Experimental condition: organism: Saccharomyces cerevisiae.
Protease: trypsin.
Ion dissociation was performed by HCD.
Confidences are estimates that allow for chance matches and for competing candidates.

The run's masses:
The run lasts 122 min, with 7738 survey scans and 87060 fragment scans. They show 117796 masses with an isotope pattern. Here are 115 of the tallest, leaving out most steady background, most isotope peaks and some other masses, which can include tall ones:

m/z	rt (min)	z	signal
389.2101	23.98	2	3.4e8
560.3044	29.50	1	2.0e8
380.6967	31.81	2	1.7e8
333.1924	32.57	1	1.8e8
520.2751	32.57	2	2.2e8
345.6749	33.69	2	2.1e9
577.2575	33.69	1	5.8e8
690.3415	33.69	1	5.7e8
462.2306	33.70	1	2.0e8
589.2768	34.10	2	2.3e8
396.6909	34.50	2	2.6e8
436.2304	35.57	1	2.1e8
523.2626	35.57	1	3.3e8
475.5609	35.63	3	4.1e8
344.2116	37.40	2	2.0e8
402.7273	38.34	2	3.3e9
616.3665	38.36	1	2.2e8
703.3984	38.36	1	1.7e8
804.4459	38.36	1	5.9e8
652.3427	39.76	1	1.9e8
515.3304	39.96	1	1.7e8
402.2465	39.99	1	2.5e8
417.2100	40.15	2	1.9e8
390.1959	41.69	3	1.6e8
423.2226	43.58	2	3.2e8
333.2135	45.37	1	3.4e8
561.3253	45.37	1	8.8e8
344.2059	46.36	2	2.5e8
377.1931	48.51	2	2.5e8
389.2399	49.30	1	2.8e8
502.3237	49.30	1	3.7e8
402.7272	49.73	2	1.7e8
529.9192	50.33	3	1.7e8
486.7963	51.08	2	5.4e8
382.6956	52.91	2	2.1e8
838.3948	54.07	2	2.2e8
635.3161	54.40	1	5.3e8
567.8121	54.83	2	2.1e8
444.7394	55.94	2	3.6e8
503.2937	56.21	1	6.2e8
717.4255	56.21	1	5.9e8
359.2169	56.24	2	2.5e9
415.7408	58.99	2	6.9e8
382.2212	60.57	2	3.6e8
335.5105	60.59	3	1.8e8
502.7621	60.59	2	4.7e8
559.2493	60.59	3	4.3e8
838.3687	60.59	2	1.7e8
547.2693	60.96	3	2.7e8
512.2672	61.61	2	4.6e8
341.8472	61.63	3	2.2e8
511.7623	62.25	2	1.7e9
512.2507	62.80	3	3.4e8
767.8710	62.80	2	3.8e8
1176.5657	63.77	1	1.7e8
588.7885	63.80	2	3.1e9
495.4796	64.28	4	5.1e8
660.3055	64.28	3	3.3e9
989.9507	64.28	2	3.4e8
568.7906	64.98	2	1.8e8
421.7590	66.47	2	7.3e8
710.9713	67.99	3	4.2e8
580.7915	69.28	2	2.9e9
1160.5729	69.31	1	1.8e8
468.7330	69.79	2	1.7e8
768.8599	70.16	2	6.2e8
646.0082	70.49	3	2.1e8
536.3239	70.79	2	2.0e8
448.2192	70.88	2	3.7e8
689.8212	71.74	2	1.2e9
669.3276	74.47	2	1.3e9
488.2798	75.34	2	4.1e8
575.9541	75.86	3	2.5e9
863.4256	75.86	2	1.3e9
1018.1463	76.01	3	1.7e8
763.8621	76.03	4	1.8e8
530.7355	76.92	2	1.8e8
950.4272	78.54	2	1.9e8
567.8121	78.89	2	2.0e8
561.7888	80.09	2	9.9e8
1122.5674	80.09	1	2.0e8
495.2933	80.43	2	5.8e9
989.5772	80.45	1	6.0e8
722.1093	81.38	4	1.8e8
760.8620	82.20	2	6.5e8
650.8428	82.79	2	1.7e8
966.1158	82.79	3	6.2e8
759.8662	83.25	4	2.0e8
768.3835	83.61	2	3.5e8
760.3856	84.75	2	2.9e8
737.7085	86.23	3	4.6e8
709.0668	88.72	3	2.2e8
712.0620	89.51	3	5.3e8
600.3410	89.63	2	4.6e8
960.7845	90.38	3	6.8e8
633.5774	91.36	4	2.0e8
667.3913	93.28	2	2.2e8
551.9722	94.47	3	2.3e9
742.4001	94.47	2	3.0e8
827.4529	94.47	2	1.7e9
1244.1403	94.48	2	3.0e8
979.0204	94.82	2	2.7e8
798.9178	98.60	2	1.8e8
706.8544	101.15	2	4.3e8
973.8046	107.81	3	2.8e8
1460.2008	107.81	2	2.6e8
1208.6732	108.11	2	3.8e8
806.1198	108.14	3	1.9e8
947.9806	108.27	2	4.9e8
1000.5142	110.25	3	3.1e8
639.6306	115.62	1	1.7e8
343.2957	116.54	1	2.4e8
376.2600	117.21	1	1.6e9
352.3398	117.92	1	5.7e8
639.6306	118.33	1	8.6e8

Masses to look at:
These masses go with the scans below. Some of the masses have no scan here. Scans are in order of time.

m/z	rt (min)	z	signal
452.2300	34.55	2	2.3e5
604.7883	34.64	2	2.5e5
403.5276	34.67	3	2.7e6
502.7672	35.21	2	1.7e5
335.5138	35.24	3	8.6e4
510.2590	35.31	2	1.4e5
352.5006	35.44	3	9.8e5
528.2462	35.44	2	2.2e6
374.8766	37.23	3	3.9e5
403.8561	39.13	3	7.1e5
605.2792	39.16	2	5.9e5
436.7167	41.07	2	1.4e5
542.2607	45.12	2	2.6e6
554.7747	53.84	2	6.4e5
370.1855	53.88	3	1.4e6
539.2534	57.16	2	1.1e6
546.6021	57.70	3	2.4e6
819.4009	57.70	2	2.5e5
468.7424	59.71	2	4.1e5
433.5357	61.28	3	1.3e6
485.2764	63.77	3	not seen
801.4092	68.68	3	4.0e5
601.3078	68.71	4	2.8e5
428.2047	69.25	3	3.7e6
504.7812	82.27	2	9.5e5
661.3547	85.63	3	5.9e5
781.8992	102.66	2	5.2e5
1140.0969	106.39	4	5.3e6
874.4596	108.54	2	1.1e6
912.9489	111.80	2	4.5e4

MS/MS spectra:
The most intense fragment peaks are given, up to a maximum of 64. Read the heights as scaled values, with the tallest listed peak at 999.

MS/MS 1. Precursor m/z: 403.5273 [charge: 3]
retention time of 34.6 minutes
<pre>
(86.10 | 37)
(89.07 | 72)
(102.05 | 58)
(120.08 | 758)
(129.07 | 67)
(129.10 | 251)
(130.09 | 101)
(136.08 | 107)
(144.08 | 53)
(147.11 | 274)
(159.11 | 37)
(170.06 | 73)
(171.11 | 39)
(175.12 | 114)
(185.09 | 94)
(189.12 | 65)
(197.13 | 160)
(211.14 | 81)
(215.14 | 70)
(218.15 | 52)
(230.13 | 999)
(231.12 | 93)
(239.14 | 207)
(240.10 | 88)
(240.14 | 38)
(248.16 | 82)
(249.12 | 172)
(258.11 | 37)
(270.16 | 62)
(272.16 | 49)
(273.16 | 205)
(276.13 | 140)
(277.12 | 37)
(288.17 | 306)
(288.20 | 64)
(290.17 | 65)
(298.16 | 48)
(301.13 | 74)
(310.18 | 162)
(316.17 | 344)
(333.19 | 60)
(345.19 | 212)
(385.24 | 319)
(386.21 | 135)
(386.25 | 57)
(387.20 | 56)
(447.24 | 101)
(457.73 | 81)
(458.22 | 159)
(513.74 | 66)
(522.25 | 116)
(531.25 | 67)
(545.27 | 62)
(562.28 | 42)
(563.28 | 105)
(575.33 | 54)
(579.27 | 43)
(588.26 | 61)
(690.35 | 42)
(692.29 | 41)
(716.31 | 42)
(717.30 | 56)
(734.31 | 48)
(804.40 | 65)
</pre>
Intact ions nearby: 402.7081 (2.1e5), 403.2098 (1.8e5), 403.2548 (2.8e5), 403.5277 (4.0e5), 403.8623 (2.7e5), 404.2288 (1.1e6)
Sequences that fit:
1) FEQNDKHYK: 99%
Marked peaks: 147.11 [y1] | 310.18 [y2] | 447.24 [y3] | 575.33 [y4] | 288.17 [y4^2+] | 690.35 [y5] | 804.40 [y6] | 531.25 [y8^2+] | 277.12 [b2] | 129.10 [y1-H2O] | 130.09 [y1-NH3] | 457.73 [y7-H2O^2+] | 458.22 [y7-NH3^2+] | 522.25 [y8-H2O^2+] | 249.12 [a2] | 102.05 [E immonium] | 120.08 [F immonium] | 136.08 [Y immonium]

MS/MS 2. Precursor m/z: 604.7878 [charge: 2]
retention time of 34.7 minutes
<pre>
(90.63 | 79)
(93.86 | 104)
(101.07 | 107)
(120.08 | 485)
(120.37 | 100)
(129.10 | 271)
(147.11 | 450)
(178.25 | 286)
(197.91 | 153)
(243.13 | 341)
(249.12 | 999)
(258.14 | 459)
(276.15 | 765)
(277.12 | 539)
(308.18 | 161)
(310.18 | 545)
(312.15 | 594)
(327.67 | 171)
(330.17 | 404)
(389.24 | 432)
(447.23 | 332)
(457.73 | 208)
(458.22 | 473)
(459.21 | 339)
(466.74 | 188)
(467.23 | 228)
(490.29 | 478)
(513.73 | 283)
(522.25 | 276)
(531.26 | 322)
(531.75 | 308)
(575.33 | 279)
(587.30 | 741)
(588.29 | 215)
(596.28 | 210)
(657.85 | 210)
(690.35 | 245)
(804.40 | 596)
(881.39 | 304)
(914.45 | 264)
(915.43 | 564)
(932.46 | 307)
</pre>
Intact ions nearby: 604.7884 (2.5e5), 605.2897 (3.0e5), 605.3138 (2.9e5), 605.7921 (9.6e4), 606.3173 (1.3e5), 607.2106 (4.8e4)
The same neutral mass as scan 1, at another charge and at about the same time. Recurring here: that scan's b2, y1, y2, y3, y4, y5, y6 and y8^2+.
Sequences that fit:
1) FEQNDKHYK: 99%
Marked peaks: 147.11 [y1] | 310.18 [y2] | 447.23 [y3] | 575.33 [y4] | 690.35 [y5] | 804.40 [y6] | 932.46 [y7] | 466.74 [y7^2+] | 531.26 [y8^2+] | 277.12 [b2] | 531.75 [b8^2+] | 129.10 [y1-H2O] | 914.45 [y7-H2O] | 915.43 [y7-NH3] | 457.73 [y7-H2O^2+] | 458.22 [y7-NH3^2+] | 522.25 [y8-H2O^2+] | 881.39 [b7-H2O] | 249.12 [a2] | 596.28 [parent-NH3^2+] | 101.07 [Q immonium] | 120.08 [F immonium]

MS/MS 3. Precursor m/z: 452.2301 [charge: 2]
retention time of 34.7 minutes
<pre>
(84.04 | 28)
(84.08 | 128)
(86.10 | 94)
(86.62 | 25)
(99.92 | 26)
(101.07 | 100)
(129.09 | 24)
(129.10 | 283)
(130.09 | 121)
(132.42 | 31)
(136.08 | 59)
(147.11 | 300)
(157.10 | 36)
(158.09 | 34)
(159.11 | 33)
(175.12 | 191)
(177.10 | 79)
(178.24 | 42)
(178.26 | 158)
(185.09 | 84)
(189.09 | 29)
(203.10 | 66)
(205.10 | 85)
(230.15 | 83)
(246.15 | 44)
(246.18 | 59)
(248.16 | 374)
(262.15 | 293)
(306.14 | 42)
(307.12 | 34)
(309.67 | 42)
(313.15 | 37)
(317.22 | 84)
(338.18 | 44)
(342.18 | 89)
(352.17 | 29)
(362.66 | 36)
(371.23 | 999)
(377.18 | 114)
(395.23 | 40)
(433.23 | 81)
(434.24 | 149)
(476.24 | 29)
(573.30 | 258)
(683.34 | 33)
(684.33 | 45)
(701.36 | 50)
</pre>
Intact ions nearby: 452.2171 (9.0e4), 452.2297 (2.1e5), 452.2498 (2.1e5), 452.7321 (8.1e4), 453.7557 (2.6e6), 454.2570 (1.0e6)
Sequences that fit:
1) TTQPVN[Deamidated]SR: 99%
Marked peaks: 175.12 [y1] | 262.15 [y2] | 377.18 [y3] | 476.24 [y4] | 573.30 [y5] | 701.36 [y6] | 203.10 [b2] | 158.09 [y1-NH3] | 684.33 [y6-NH3] | 342.18 [y6-H2O^2+] | 185.09 [b2-H2O] | 313.15 [b3-H2O] | 84.04 [Q-NH3 immonium] | 101.07 [Q immonium]

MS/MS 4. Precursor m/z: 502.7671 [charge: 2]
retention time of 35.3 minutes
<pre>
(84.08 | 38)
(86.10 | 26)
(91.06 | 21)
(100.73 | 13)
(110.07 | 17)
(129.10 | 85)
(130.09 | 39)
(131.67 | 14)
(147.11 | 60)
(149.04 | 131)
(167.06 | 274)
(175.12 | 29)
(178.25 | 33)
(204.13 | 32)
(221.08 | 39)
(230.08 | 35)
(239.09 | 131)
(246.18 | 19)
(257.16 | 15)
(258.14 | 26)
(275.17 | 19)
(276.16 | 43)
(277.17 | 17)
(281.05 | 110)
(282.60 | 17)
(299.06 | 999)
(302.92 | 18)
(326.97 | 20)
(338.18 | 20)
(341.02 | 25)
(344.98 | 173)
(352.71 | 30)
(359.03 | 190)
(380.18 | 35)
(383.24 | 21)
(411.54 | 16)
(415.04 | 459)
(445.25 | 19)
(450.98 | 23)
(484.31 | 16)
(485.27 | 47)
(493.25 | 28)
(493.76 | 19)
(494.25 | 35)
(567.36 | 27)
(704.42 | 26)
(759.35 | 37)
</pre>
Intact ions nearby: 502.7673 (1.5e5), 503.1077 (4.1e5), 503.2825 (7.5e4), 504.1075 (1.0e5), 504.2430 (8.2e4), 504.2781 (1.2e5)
Sequences that fit:
1) DNAHIAHVK: 90%
Marked peaks: 147.11 [y1] | 246.18 [y2] | 383.24 [y3] | 567.36 [y5] | 704.42 [y6] | 352.71 [y6^2+] | 445.25 [y8^2+] | 230.08 [b2] | 759.35 [b7] | 380.18 [b7^2+] | 129.10 [y1-H2O] | 130.09 [y1-NH3] | 493.76 [parent-H2O^2+] | 494.25 [parent-NH3^2+] | 84.08 [K-NH3 immonium] | 86.10 [L/I immonium] | 110.07 [H immonium]

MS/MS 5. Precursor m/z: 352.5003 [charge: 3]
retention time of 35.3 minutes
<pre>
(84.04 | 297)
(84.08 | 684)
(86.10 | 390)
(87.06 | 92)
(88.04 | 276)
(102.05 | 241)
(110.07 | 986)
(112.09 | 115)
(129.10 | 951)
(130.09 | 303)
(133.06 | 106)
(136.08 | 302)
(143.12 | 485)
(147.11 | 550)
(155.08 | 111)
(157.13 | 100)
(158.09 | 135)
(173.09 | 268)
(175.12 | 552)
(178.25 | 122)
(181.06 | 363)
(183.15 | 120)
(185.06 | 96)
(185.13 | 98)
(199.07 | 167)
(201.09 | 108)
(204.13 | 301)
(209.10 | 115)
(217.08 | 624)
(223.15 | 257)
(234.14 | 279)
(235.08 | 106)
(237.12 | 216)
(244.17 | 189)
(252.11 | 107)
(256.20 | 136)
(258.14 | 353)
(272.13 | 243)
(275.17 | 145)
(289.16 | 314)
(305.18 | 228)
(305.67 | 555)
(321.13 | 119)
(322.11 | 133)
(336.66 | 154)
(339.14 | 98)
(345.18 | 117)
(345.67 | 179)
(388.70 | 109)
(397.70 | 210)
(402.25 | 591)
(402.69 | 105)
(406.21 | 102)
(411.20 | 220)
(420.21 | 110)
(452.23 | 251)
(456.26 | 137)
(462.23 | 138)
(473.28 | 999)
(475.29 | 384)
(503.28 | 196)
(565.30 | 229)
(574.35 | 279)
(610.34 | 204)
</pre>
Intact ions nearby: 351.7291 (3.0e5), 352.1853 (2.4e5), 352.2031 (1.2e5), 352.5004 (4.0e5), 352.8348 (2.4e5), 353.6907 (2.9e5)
Sequences that fit:
1) DESNHAINR: 99%
Marked peaks: 175.12 [y1] | 289.16 [y2] | 402.25 [y3] | 473.28 [y4] | 610.34 [y5] | 305.67 [y5^2+] | 406.21 [y7^2+] | 158.09 [y1-NH3] | 272.13 [y2-NH3] | 456.26 [y4-NH3] | 397.70 [y7-NH3^2+] | 88.04 [a1] | 217.08 [a2] | 321.13 [SNH-H2O internal] | 339.14 [SNH internal] | 84.04 [E-H2O immonium] | 86.10 [L/I immonium] | 87.06 [N immonium] | 102.05 [E immonium] | 110.07 [H immonium] | 112.09 [R-NH3 immonium]

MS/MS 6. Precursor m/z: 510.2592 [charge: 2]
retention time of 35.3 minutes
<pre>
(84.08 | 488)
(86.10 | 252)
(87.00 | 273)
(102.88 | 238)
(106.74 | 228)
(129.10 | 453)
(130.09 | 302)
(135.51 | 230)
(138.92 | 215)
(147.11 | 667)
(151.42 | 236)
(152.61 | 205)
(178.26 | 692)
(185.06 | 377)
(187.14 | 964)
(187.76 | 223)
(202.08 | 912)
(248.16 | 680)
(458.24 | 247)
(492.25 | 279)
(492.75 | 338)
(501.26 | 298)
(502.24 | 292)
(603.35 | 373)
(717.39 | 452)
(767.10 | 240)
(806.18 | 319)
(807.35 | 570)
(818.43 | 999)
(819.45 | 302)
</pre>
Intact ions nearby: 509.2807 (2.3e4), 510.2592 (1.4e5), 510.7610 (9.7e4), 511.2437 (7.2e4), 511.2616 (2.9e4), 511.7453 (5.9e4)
Sequences that fit:
1) SNTNNLQTK: 99%
Marked peaks: 147.11 [y1] | 248.16 [y2] | 603.35 [y5] | 717.39 [y6] | 818.43 [y7] | 202.08 [b2] | 129.10 [y1-H2O] | 130.09 [y1-NH3] | 458.24 [y8-NH3^2+] | 185.06 [b2-NH3] | 84.08 [K-NH3 immonium] | 86.10 [L/I immonium]

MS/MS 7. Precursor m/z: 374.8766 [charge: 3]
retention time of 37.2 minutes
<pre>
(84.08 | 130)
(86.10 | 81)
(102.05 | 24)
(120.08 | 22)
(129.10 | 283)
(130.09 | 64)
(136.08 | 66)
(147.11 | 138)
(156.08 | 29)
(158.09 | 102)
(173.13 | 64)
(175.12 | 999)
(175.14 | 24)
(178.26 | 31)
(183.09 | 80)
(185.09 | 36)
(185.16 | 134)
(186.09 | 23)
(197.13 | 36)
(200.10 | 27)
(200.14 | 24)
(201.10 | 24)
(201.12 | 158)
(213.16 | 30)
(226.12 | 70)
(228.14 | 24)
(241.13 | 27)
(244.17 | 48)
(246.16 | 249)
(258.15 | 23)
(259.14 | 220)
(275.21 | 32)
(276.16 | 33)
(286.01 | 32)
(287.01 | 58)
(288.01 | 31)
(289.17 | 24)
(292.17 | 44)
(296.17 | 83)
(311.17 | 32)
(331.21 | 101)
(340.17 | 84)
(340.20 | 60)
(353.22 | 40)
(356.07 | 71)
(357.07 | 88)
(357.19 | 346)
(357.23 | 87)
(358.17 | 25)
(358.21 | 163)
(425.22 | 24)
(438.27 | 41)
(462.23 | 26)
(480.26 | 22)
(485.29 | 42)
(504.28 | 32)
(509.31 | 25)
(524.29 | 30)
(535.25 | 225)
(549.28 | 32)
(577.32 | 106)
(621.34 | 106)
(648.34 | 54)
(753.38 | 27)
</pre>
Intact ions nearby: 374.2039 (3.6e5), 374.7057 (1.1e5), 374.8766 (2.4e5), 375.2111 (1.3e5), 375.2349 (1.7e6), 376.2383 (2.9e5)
Sequences that fit:
1) KLQEDAYKK: 90%
Marked peaks: 147.11 [y1] | 275.21 [y2] | 438.27 [y3] | 509.31 [y4] | 753.38 [y6] | 129.10 [y1-H2O] | 130.09 [y1-NH3] | 353.22 [b3-NH3] | 84.08 [K-NH3 immonium] | 86.10 [L/I immonium] | 102.05 [E immonium] | 136.08 [Y immonium]

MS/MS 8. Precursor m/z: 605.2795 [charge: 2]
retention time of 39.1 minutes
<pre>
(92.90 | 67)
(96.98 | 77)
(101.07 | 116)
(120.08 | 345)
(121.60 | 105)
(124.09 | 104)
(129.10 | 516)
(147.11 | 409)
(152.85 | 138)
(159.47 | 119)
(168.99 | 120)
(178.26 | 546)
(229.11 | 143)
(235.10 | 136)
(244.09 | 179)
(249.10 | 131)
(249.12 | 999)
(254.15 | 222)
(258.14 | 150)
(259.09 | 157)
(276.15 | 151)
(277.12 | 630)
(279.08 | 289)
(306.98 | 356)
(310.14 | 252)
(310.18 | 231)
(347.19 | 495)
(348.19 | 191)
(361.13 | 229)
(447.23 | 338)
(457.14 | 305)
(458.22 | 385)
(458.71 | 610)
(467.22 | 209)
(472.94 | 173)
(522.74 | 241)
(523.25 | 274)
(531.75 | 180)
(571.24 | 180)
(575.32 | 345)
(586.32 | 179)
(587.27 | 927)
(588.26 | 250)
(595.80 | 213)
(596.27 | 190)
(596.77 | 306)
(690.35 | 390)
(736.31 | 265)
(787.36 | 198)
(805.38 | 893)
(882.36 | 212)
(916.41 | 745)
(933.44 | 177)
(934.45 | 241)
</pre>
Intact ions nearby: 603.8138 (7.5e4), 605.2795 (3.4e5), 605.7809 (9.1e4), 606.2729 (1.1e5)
Against scan 2, the neutral mass is about 0.98 Da heavier. Recurring here: that scan's b2, y1, y2, y3, y4 and y5. Shifted by that mass, divided by the ion's charge: that scan's y6 to 805.38, y7 to 933.44, y7^2+ to 467.22, y8^2+ to 531.75.
Sequences that fit:
1) FEQN[Deamidated]DKHYK: 99%
Marked peaks: 147.11 [y1] | 310.18 [y2] | 447.23 [y3] | 575.32 [y4] | 690.35 [y5] | 805.38 [y6] | 933.44 [y7] | 467.22 [y7^2+] | 531.75 [y8^2+] | 277.12 [b2] | 129.10 [y1-H2O] | 787.36 [y6-H2O] | 916.41 [y7-NH3] | 458.22 [y7-H2O^2+] | 458.71 [y7-NH3^2+] | 522.74 [y8-H2O^2+] | 882.36 [b7-H2O] | 249.12 [a2] | 596.27 [parent-H2O^2+] | 596.77 [parent-NH3^2+] | 244.09 [QN[Deamidated] internal] | 101.07 [Q immonium] | 120.08 [F immonium]

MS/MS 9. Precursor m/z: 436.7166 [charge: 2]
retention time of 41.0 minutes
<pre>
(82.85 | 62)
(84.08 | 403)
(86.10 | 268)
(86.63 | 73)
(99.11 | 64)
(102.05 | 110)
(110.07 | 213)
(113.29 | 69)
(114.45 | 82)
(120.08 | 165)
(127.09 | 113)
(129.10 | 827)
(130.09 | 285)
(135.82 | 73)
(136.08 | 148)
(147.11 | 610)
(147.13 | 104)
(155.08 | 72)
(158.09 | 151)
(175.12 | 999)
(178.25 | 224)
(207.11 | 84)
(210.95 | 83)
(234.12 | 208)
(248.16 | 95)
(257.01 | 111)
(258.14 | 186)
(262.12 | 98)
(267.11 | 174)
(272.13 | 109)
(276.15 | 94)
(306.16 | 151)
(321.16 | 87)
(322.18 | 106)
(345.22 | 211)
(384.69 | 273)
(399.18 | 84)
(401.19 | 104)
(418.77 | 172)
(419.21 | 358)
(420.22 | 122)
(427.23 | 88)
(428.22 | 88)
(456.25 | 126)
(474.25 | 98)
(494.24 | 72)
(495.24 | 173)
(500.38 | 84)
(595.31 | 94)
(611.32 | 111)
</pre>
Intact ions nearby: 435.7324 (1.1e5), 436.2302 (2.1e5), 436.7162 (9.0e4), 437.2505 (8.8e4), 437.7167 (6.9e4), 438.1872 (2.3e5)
Sequences that fit:
1) NFHEPTK: 98%
Marked peaks: 147.11 [y1] | 248.16 [y2] | 345.22 [y3] | 474.25 [y4] | 306.16 [y5^2+] | 262.12 [b2] | 399.18 [b3] | 129.10 [y1-H2O] | 130.09 [y1-NH3] | 456.25 [y4-H2O] | 234.12 [a2] | 84.08 [K-NH3 immonium] | 102.05 [E immonium] | 110.07 [H immonium] | 120.08 [F immonium]

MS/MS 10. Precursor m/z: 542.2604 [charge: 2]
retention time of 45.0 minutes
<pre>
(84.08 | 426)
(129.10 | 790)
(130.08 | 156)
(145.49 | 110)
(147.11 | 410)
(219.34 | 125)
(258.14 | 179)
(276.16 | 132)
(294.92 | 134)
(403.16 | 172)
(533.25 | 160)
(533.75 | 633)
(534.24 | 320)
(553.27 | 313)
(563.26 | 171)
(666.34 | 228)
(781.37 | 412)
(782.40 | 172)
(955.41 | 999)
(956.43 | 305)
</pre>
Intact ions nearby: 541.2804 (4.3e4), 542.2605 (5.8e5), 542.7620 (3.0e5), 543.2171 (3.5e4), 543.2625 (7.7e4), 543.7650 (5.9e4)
Sequences that fit:
1) KC[+71.0371]DIYNEK: 90%
Marked peaks: 147.11 [y1] | 276.16 [y2] | 553.27 [y4] | 666.34 [y5] | 781.37 [y6] | 955.41 [y7] | 129.10 [y1-H2O] | 130.08 [y1-NH3] | 258.14 [y2-H2O] | 533.25 [parent-H2O^2+] | 533.75 [parent-NH3^2+] | 403.16 [C[+71.0371]DI internal] | 84.08 [K-NH3 immonium]

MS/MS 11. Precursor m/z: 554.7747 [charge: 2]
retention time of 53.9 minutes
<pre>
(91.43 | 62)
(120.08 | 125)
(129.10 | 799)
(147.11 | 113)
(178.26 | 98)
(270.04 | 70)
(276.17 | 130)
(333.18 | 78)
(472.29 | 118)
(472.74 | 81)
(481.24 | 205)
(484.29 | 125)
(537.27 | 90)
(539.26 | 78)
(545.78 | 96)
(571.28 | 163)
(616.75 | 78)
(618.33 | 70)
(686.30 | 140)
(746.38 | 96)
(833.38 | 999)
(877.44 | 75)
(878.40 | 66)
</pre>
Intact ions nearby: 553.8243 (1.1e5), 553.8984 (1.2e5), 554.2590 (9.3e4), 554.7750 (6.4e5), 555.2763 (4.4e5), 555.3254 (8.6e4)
Sequences that fit:
1) FKFDTHGEK: 99%
Marked peaks: 147.11 [y1] | 333.18 [y3] | 571.28 [y5] | 686.30 [y6] | 481.24 [y8^2+] | 276.17 [b2] | 833.38 [b7] | 129.10 [y1-H2O] | 545.78 [parent-H2O^2+] | 120.08 [F immonium]

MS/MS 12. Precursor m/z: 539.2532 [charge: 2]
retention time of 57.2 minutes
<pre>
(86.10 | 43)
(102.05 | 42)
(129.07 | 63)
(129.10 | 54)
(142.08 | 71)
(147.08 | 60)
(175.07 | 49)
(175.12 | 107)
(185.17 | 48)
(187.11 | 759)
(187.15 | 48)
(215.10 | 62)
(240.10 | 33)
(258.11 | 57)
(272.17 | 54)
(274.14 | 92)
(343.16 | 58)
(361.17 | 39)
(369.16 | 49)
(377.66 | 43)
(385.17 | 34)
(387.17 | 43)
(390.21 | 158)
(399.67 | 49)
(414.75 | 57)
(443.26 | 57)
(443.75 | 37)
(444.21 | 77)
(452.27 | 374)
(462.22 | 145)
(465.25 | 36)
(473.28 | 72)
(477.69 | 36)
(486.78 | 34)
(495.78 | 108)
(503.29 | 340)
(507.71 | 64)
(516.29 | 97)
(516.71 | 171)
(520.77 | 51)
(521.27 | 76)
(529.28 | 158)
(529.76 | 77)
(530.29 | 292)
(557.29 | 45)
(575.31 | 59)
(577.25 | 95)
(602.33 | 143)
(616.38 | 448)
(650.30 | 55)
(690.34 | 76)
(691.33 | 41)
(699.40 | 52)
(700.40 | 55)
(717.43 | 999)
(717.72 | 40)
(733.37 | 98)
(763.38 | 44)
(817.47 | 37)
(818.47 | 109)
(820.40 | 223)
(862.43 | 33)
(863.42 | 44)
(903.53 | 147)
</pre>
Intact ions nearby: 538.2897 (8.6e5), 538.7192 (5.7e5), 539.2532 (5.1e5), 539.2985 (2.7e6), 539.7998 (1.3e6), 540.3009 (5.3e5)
Sequences that fit:
1) AGESMEQGLR: 90%
Marked peaks: 175.12 [y1] | 473.28 [y4] | 602.33 [y5] | 733.37 [y6] | 820.40 [y7] | 129.07 [b2] | 258.11 [b3] | 240.10 [b3-H2O] | 86.10 [L/I immonium] | 102.05 [E immonium]

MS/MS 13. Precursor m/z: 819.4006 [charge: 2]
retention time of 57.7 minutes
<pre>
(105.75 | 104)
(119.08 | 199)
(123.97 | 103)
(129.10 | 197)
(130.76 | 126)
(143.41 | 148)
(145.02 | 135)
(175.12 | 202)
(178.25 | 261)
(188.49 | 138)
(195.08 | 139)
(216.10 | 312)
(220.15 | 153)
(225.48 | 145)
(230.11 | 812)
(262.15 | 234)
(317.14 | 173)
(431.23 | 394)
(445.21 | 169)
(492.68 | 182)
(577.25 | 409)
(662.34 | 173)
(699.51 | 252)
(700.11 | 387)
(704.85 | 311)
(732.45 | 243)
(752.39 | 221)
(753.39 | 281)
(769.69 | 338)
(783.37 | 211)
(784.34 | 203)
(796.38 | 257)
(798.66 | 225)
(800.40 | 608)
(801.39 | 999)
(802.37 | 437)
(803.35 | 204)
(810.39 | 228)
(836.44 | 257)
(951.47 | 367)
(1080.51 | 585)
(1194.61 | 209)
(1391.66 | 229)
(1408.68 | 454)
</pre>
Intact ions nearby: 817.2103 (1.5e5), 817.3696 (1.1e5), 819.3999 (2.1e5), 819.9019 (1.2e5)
Sequences that fit:
1) TQSQIEDFKYNHK: 99%
Marked peaks: 836.44 [y6] | 951.47 [y7] | 1080.51 [y8] | 1408.68 [y11] | 704.85 [y11^2+] | 230.11 [b2] | 317.14 [b3] | 445.21 [b4] | 802.37 [b7] | 129.10 [y1-H2O] | 1391.66 [y11-NH3] | 784.34 [b7-H2O] | 810.39 [parent-H2O^2+]

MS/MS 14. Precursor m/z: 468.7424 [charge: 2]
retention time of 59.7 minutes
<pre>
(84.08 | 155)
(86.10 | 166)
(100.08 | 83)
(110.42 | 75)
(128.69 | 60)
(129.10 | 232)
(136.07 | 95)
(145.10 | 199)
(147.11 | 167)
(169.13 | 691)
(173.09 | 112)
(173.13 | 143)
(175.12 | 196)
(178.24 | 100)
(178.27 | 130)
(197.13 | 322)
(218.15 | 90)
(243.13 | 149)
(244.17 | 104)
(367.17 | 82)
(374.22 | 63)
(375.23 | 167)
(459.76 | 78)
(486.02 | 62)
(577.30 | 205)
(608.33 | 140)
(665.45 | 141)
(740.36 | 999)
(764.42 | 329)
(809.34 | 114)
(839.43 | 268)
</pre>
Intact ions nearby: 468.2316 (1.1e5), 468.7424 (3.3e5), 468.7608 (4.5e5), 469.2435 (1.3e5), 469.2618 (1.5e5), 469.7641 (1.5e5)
Sequences that fit:
1) PVYSDISR: 99%
Marked peaks: 175.12 [y1] | 375.23 [y3] | 577.30 [y5] | 740.36 [y6] | 839.43 [y7] | 197.13 [b2] | 169.13 [a2] | 86.10 [L/I immonium] | 136.07 [Y immonium]

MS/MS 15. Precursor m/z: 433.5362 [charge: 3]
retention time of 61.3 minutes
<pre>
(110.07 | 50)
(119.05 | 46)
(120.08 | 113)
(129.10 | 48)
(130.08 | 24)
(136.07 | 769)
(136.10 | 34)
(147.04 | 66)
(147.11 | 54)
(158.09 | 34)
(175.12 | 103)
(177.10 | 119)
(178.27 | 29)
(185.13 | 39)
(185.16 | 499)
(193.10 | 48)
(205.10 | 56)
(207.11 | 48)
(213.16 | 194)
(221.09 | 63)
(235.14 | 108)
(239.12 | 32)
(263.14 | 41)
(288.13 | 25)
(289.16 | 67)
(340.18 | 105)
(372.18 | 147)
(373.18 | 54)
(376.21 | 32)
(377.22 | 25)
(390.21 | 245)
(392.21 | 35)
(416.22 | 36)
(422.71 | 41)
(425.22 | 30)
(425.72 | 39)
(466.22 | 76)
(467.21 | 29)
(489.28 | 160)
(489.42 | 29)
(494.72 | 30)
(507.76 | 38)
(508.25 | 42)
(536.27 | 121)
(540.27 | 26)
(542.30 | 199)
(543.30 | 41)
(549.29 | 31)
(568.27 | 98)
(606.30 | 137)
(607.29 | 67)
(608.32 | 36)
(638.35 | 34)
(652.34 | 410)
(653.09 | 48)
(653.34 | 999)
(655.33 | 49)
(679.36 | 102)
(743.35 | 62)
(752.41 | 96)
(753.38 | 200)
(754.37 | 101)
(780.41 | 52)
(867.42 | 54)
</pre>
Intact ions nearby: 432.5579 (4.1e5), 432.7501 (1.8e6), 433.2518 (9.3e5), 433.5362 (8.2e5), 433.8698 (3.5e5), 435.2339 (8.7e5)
Sequences that fit:
1) YGFSTHGNLM[Oxidation]R: 99%
Marked peaks: 175.12 [y1] | 606.30 [y5] | 743.35 [y6] | 372.18 [y6^2+] | 422.71 [y7^2+] | 466.22 [y8^2+] | 568.27 [y10^2+] | 221.09 [b2] | 158.09 [y1-NH3] | 542.30 [y5-CH4SO] | 679.36 [y6-CH4SO] | 340.18 [y6-CH4SO^2+] | 780.41 [y7-CH4SO] | 536.27 [y10-CH4SO^2+] | 193.10 [a2] | 110.07 [H immonium] | 120.08 [F immonium] | 136.07 [Y immonium]

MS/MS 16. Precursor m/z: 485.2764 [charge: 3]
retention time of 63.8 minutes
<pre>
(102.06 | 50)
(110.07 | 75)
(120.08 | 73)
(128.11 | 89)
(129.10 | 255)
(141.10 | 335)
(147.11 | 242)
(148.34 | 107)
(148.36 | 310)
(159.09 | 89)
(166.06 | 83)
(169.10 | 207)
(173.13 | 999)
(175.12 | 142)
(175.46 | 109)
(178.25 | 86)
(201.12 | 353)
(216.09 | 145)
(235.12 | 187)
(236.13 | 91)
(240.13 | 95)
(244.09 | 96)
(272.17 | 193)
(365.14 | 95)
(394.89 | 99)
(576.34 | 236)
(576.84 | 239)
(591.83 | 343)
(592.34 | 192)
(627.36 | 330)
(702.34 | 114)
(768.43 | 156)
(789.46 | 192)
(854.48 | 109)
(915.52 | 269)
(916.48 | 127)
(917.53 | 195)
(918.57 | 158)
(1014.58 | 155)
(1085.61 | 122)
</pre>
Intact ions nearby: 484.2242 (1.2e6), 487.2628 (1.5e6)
Sequences that fit:
1) SIAPAVFGHEAVKK: 99%
Marked peaks: 147.11 [y1] | 768.43 [y7] | 915.52 [y8] | 1014.58 [y9] | 1085.61 [y10] | 591.83 [y11^2+] | 394.89 [y11^3+] | 627.36 [y12^2+] | 201.12 [b2] | 129.10 [y1-H2O] | 173.13 [a2] | 141.10 [AP-CO internal] | 169.10 [AP internal] | 240.13 [APA internal] | 102.06 [E immonium] | 110.07 [H immonium] | 120.08 [F immonium]

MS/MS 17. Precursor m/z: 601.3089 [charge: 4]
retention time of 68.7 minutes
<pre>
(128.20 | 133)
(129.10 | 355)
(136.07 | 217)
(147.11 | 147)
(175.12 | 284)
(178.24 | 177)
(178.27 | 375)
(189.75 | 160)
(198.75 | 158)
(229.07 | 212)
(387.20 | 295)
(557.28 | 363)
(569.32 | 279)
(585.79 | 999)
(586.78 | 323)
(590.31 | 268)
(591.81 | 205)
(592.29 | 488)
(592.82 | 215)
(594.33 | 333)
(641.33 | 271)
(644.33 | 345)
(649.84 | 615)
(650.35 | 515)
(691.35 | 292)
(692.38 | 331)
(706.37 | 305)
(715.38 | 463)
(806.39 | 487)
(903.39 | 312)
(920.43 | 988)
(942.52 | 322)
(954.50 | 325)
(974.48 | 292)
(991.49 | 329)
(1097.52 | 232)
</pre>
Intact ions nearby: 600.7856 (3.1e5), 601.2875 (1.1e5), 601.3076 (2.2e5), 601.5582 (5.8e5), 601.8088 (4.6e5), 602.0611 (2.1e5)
Sequences that fit:
1) KQAIETANKADQLANDTENSLK: 90%
Marked peaks: 147.11 [y1] | 590.31 [y5] | 691.35 [y6] | 806.39 [y7] | 920.43 [y8] | 649.84 [b12^2+] | 706.37 [b13^2+] | 129.10 [y1-H2O] | 903.39 [y8-NH3] | 641.33 [b12-NH3^2+]

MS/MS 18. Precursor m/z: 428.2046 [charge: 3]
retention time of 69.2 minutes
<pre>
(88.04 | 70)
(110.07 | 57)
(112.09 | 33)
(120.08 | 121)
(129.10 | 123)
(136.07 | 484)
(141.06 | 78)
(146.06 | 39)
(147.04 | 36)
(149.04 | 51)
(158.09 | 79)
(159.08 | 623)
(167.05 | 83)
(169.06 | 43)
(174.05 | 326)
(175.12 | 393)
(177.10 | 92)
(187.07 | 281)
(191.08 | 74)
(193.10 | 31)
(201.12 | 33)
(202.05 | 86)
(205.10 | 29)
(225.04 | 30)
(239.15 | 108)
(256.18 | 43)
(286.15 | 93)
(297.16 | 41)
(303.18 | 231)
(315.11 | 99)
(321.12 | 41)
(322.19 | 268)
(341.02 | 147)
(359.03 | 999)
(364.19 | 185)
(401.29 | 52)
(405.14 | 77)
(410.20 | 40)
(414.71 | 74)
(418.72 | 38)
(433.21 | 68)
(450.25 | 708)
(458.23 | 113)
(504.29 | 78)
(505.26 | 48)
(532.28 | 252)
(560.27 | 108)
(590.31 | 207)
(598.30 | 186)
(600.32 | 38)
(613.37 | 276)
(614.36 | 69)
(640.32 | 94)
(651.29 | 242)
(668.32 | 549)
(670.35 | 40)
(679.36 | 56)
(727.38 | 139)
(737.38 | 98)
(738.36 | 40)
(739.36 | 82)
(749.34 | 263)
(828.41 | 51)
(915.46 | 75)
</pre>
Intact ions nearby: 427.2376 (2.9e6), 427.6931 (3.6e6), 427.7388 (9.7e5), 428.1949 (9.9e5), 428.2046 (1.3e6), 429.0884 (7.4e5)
Relative to scan 15, this peptide measures about 15.99 Da lighter. The peaks in common include scan 15's y1. Shifted by that mass, divided by the ion's charge: that scan's y5 to 590.31, y6^2+ to 364.19, y7^2+ to 414.71, y8^2+ to 458.23, y10^2+ to 560.27.
Sequences that fit:
1) YGFSTHGNLMR: 99%
Marked peaks: 175.12 [y1] | 590.31 [y5] | 364.19 [y6^2+] | 828.41 [y7] | 414.71 [y7^2+] | 458.23 [y8^2+] | 560.27 [y10^2+] | 158.09 [y1-NH3] | 193.10 [a2] | 110.07 [H immonium] | 112.09 [R-NH3 immonium] | 120.08 [F immonium] | 136.07 [Y immonium]

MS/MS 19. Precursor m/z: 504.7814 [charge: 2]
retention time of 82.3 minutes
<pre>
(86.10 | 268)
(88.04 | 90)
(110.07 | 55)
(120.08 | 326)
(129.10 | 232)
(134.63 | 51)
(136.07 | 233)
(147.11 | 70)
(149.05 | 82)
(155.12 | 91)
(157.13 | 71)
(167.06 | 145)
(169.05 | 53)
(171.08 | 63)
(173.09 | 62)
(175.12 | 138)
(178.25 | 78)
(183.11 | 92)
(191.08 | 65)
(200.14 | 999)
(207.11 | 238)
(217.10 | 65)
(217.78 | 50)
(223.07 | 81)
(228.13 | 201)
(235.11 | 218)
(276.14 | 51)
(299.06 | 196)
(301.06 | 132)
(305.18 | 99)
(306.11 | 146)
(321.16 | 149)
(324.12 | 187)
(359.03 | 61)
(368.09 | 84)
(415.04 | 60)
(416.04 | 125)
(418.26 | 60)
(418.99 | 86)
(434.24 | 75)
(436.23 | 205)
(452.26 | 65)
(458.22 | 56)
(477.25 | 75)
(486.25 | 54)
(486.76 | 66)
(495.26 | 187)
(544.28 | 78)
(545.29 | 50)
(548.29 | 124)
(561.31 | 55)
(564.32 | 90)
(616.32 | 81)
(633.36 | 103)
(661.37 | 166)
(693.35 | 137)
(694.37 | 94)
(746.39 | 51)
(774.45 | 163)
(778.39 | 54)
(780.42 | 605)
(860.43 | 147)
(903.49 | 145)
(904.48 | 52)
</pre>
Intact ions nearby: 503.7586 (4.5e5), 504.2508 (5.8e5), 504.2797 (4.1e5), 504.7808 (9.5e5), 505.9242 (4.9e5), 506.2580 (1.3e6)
Sequences that fit:
1) AYLLNIC[+71.0371]K: 90%
Marked peaks: 147.11 [y1] | 321.16 [y2] | 434.24 [y3] | 548.29 [y4] | 661.37 [y5] | 774.45 [y6] | 235.11 [b2] | 129.10 [y1-H2O] | 217.10 [b2-H2O] | 207.11 [a2] | 86.10 [L/I immonium] | 136.07 [Y immonium]

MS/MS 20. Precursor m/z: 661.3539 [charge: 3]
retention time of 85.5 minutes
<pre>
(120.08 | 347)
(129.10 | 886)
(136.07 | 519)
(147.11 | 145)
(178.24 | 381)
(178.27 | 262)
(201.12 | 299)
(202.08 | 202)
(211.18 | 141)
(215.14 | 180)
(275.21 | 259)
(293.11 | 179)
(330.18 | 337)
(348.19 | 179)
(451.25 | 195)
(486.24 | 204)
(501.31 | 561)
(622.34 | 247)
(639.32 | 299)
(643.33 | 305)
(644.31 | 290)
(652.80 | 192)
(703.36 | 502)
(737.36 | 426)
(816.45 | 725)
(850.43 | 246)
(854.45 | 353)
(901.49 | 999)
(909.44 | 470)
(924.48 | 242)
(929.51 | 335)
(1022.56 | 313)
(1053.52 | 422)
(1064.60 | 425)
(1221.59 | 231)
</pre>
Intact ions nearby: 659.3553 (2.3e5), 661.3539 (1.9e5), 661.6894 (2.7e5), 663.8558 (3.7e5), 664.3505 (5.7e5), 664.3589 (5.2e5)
Sequences that fit:
1) FKEITAAYEILSDPEKK: 90%
Marked peaks: 147.11 [y1] | 275.21 [y2] | 501.31 [y4] | 703.36 [y6] | 816.45 [y7] | 924.48 [b8] | 1053.52 [b9] | 129.10 [y1-H2O] | 120.08 [F immonium] | 136.07 [Y immonium]

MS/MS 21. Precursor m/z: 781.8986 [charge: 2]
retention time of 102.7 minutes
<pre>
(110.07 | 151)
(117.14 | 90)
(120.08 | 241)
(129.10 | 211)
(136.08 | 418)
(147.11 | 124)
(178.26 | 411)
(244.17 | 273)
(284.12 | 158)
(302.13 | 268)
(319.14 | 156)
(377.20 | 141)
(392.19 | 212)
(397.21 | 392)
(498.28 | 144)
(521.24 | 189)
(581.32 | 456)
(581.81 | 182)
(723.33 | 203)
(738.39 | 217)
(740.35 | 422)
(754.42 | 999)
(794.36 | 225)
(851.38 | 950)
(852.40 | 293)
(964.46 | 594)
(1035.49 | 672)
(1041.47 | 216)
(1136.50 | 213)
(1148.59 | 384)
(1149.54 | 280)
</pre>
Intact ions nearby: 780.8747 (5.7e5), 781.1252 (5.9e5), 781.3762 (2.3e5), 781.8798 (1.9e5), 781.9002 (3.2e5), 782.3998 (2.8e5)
Sequences that fit:
1) EATILALGAMAEGGMK: 99%
Marked peaks: 147.11 [y1] | 392.19 [y4] | 521.24 [y5] | 723.33 [y7] | 794.36 [y8] | 851.38 [y9] | 964.46 [y10] | 1035.49 [y11] | 1148.59 [y12] | 302.13 [b3] | 129.10 [y1-H2O] | 284.12 [b3-H2O] | 397.21 [b4-H2O] | 581.32 [b6-H2O]

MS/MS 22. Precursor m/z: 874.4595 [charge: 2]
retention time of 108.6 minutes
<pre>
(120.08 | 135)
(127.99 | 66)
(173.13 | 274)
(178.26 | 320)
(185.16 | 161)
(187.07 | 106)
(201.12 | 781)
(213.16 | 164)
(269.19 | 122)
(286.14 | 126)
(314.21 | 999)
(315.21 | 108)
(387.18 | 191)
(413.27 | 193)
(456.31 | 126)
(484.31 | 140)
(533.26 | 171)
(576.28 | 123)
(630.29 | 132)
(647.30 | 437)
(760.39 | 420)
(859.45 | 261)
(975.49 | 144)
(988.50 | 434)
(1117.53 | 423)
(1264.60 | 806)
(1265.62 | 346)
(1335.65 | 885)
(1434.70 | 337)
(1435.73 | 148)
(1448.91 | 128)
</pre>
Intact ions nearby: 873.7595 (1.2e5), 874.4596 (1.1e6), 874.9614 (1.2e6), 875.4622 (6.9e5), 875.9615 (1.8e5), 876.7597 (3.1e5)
Sequences that fit:
1) SLLVAFEEVINQEEK: 99%
Marked peaks: 533.26 [y4] | 647.30 [y5] | 760.39 [y6] | 859.45 [y7] | 988.50 [y8] | 1117.53 [y9] | 1264.60 [y10] | 1335.65 [y11] | 1434.70 [y12] | 201.12 [b2] | 314.21 [b3] | 413.27 [b4] | 484.31 [b5] | 387.18 [y3-H2O] | 630.29 [y5-NH3] | 173.13 [a2] | 185.16 [LV-CO internal] | 213.16 [LV internal] | 120.08 [F immonium]

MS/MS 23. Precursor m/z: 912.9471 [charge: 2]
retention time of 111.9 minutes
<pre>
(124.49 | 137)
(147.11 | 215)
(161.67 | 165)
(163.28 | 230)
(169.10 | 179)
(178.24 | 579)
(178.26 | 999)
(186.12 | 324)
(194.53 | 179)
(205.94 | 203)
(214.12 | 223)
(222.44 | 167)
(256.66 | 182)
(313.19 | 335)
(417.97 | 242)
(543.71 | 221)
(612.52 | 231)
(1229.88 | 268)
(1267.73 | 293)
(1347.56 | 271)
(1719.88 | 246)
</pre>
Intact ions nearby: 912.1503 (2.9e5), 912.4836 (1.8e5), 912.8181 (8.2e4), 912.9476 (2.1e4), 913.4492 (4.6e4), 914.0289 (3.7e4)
Sequences that fit: unknown

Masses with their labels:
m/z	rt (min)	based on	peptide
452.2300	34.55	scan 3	TTQPVN[Deamidated]SR
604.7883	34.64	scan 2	FEQNDKHYK
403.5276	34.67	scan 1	FEQNDKHYK
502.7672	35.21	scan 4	DNAHIAHVK
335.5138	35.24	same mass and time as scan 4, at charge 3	DNAHIAHVK
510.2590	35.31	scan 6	SNTNNLQTK
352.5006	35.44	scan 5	DESNHAINR
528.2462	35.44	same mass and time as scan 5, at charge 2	DESNHAINR
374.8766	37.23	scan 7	KLQEDAYKK
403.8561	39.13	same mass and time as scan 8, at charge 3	FEQN[Deamidated]DKHYK
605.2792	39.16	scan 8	FEQN[Deamidated]DKHYK
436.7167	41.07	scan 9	NFHEPTK
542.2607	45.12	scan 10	KC[+71.0371]DIYNEK
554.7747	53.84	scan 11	FKFDTHGEK
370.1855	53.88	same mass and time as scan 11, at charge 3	FKFDTHGEK
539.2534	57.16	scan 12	AGESMEQGLR
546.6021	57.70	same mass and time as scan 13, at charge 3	TQSQIEDFKYNHK
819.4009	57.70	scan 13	TQSQIEDFKYNHK
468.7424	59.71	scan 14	PVYSDISR
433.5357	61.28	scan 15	YGFSTHGNLM[Oxidation]R
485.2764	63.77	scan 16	SIAPAVFGHEAVKK
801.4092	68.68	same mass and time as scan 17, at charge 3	KQAIETANKADQLANDTENSLK
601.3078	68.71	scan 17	KQAIETANKADQLANDTENSLK
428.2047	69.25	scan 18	YGFSTHGNLMR
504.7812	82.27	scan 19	AYLLNIC[+71.0371]K
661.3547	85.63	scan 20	FKEITAAYEILSDPEKK
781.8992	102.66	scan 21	EATILALGAMAEGGMK
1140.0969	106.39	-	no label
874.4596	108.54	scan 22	SLLVAFEEVINQEEK
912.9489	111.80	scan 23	no label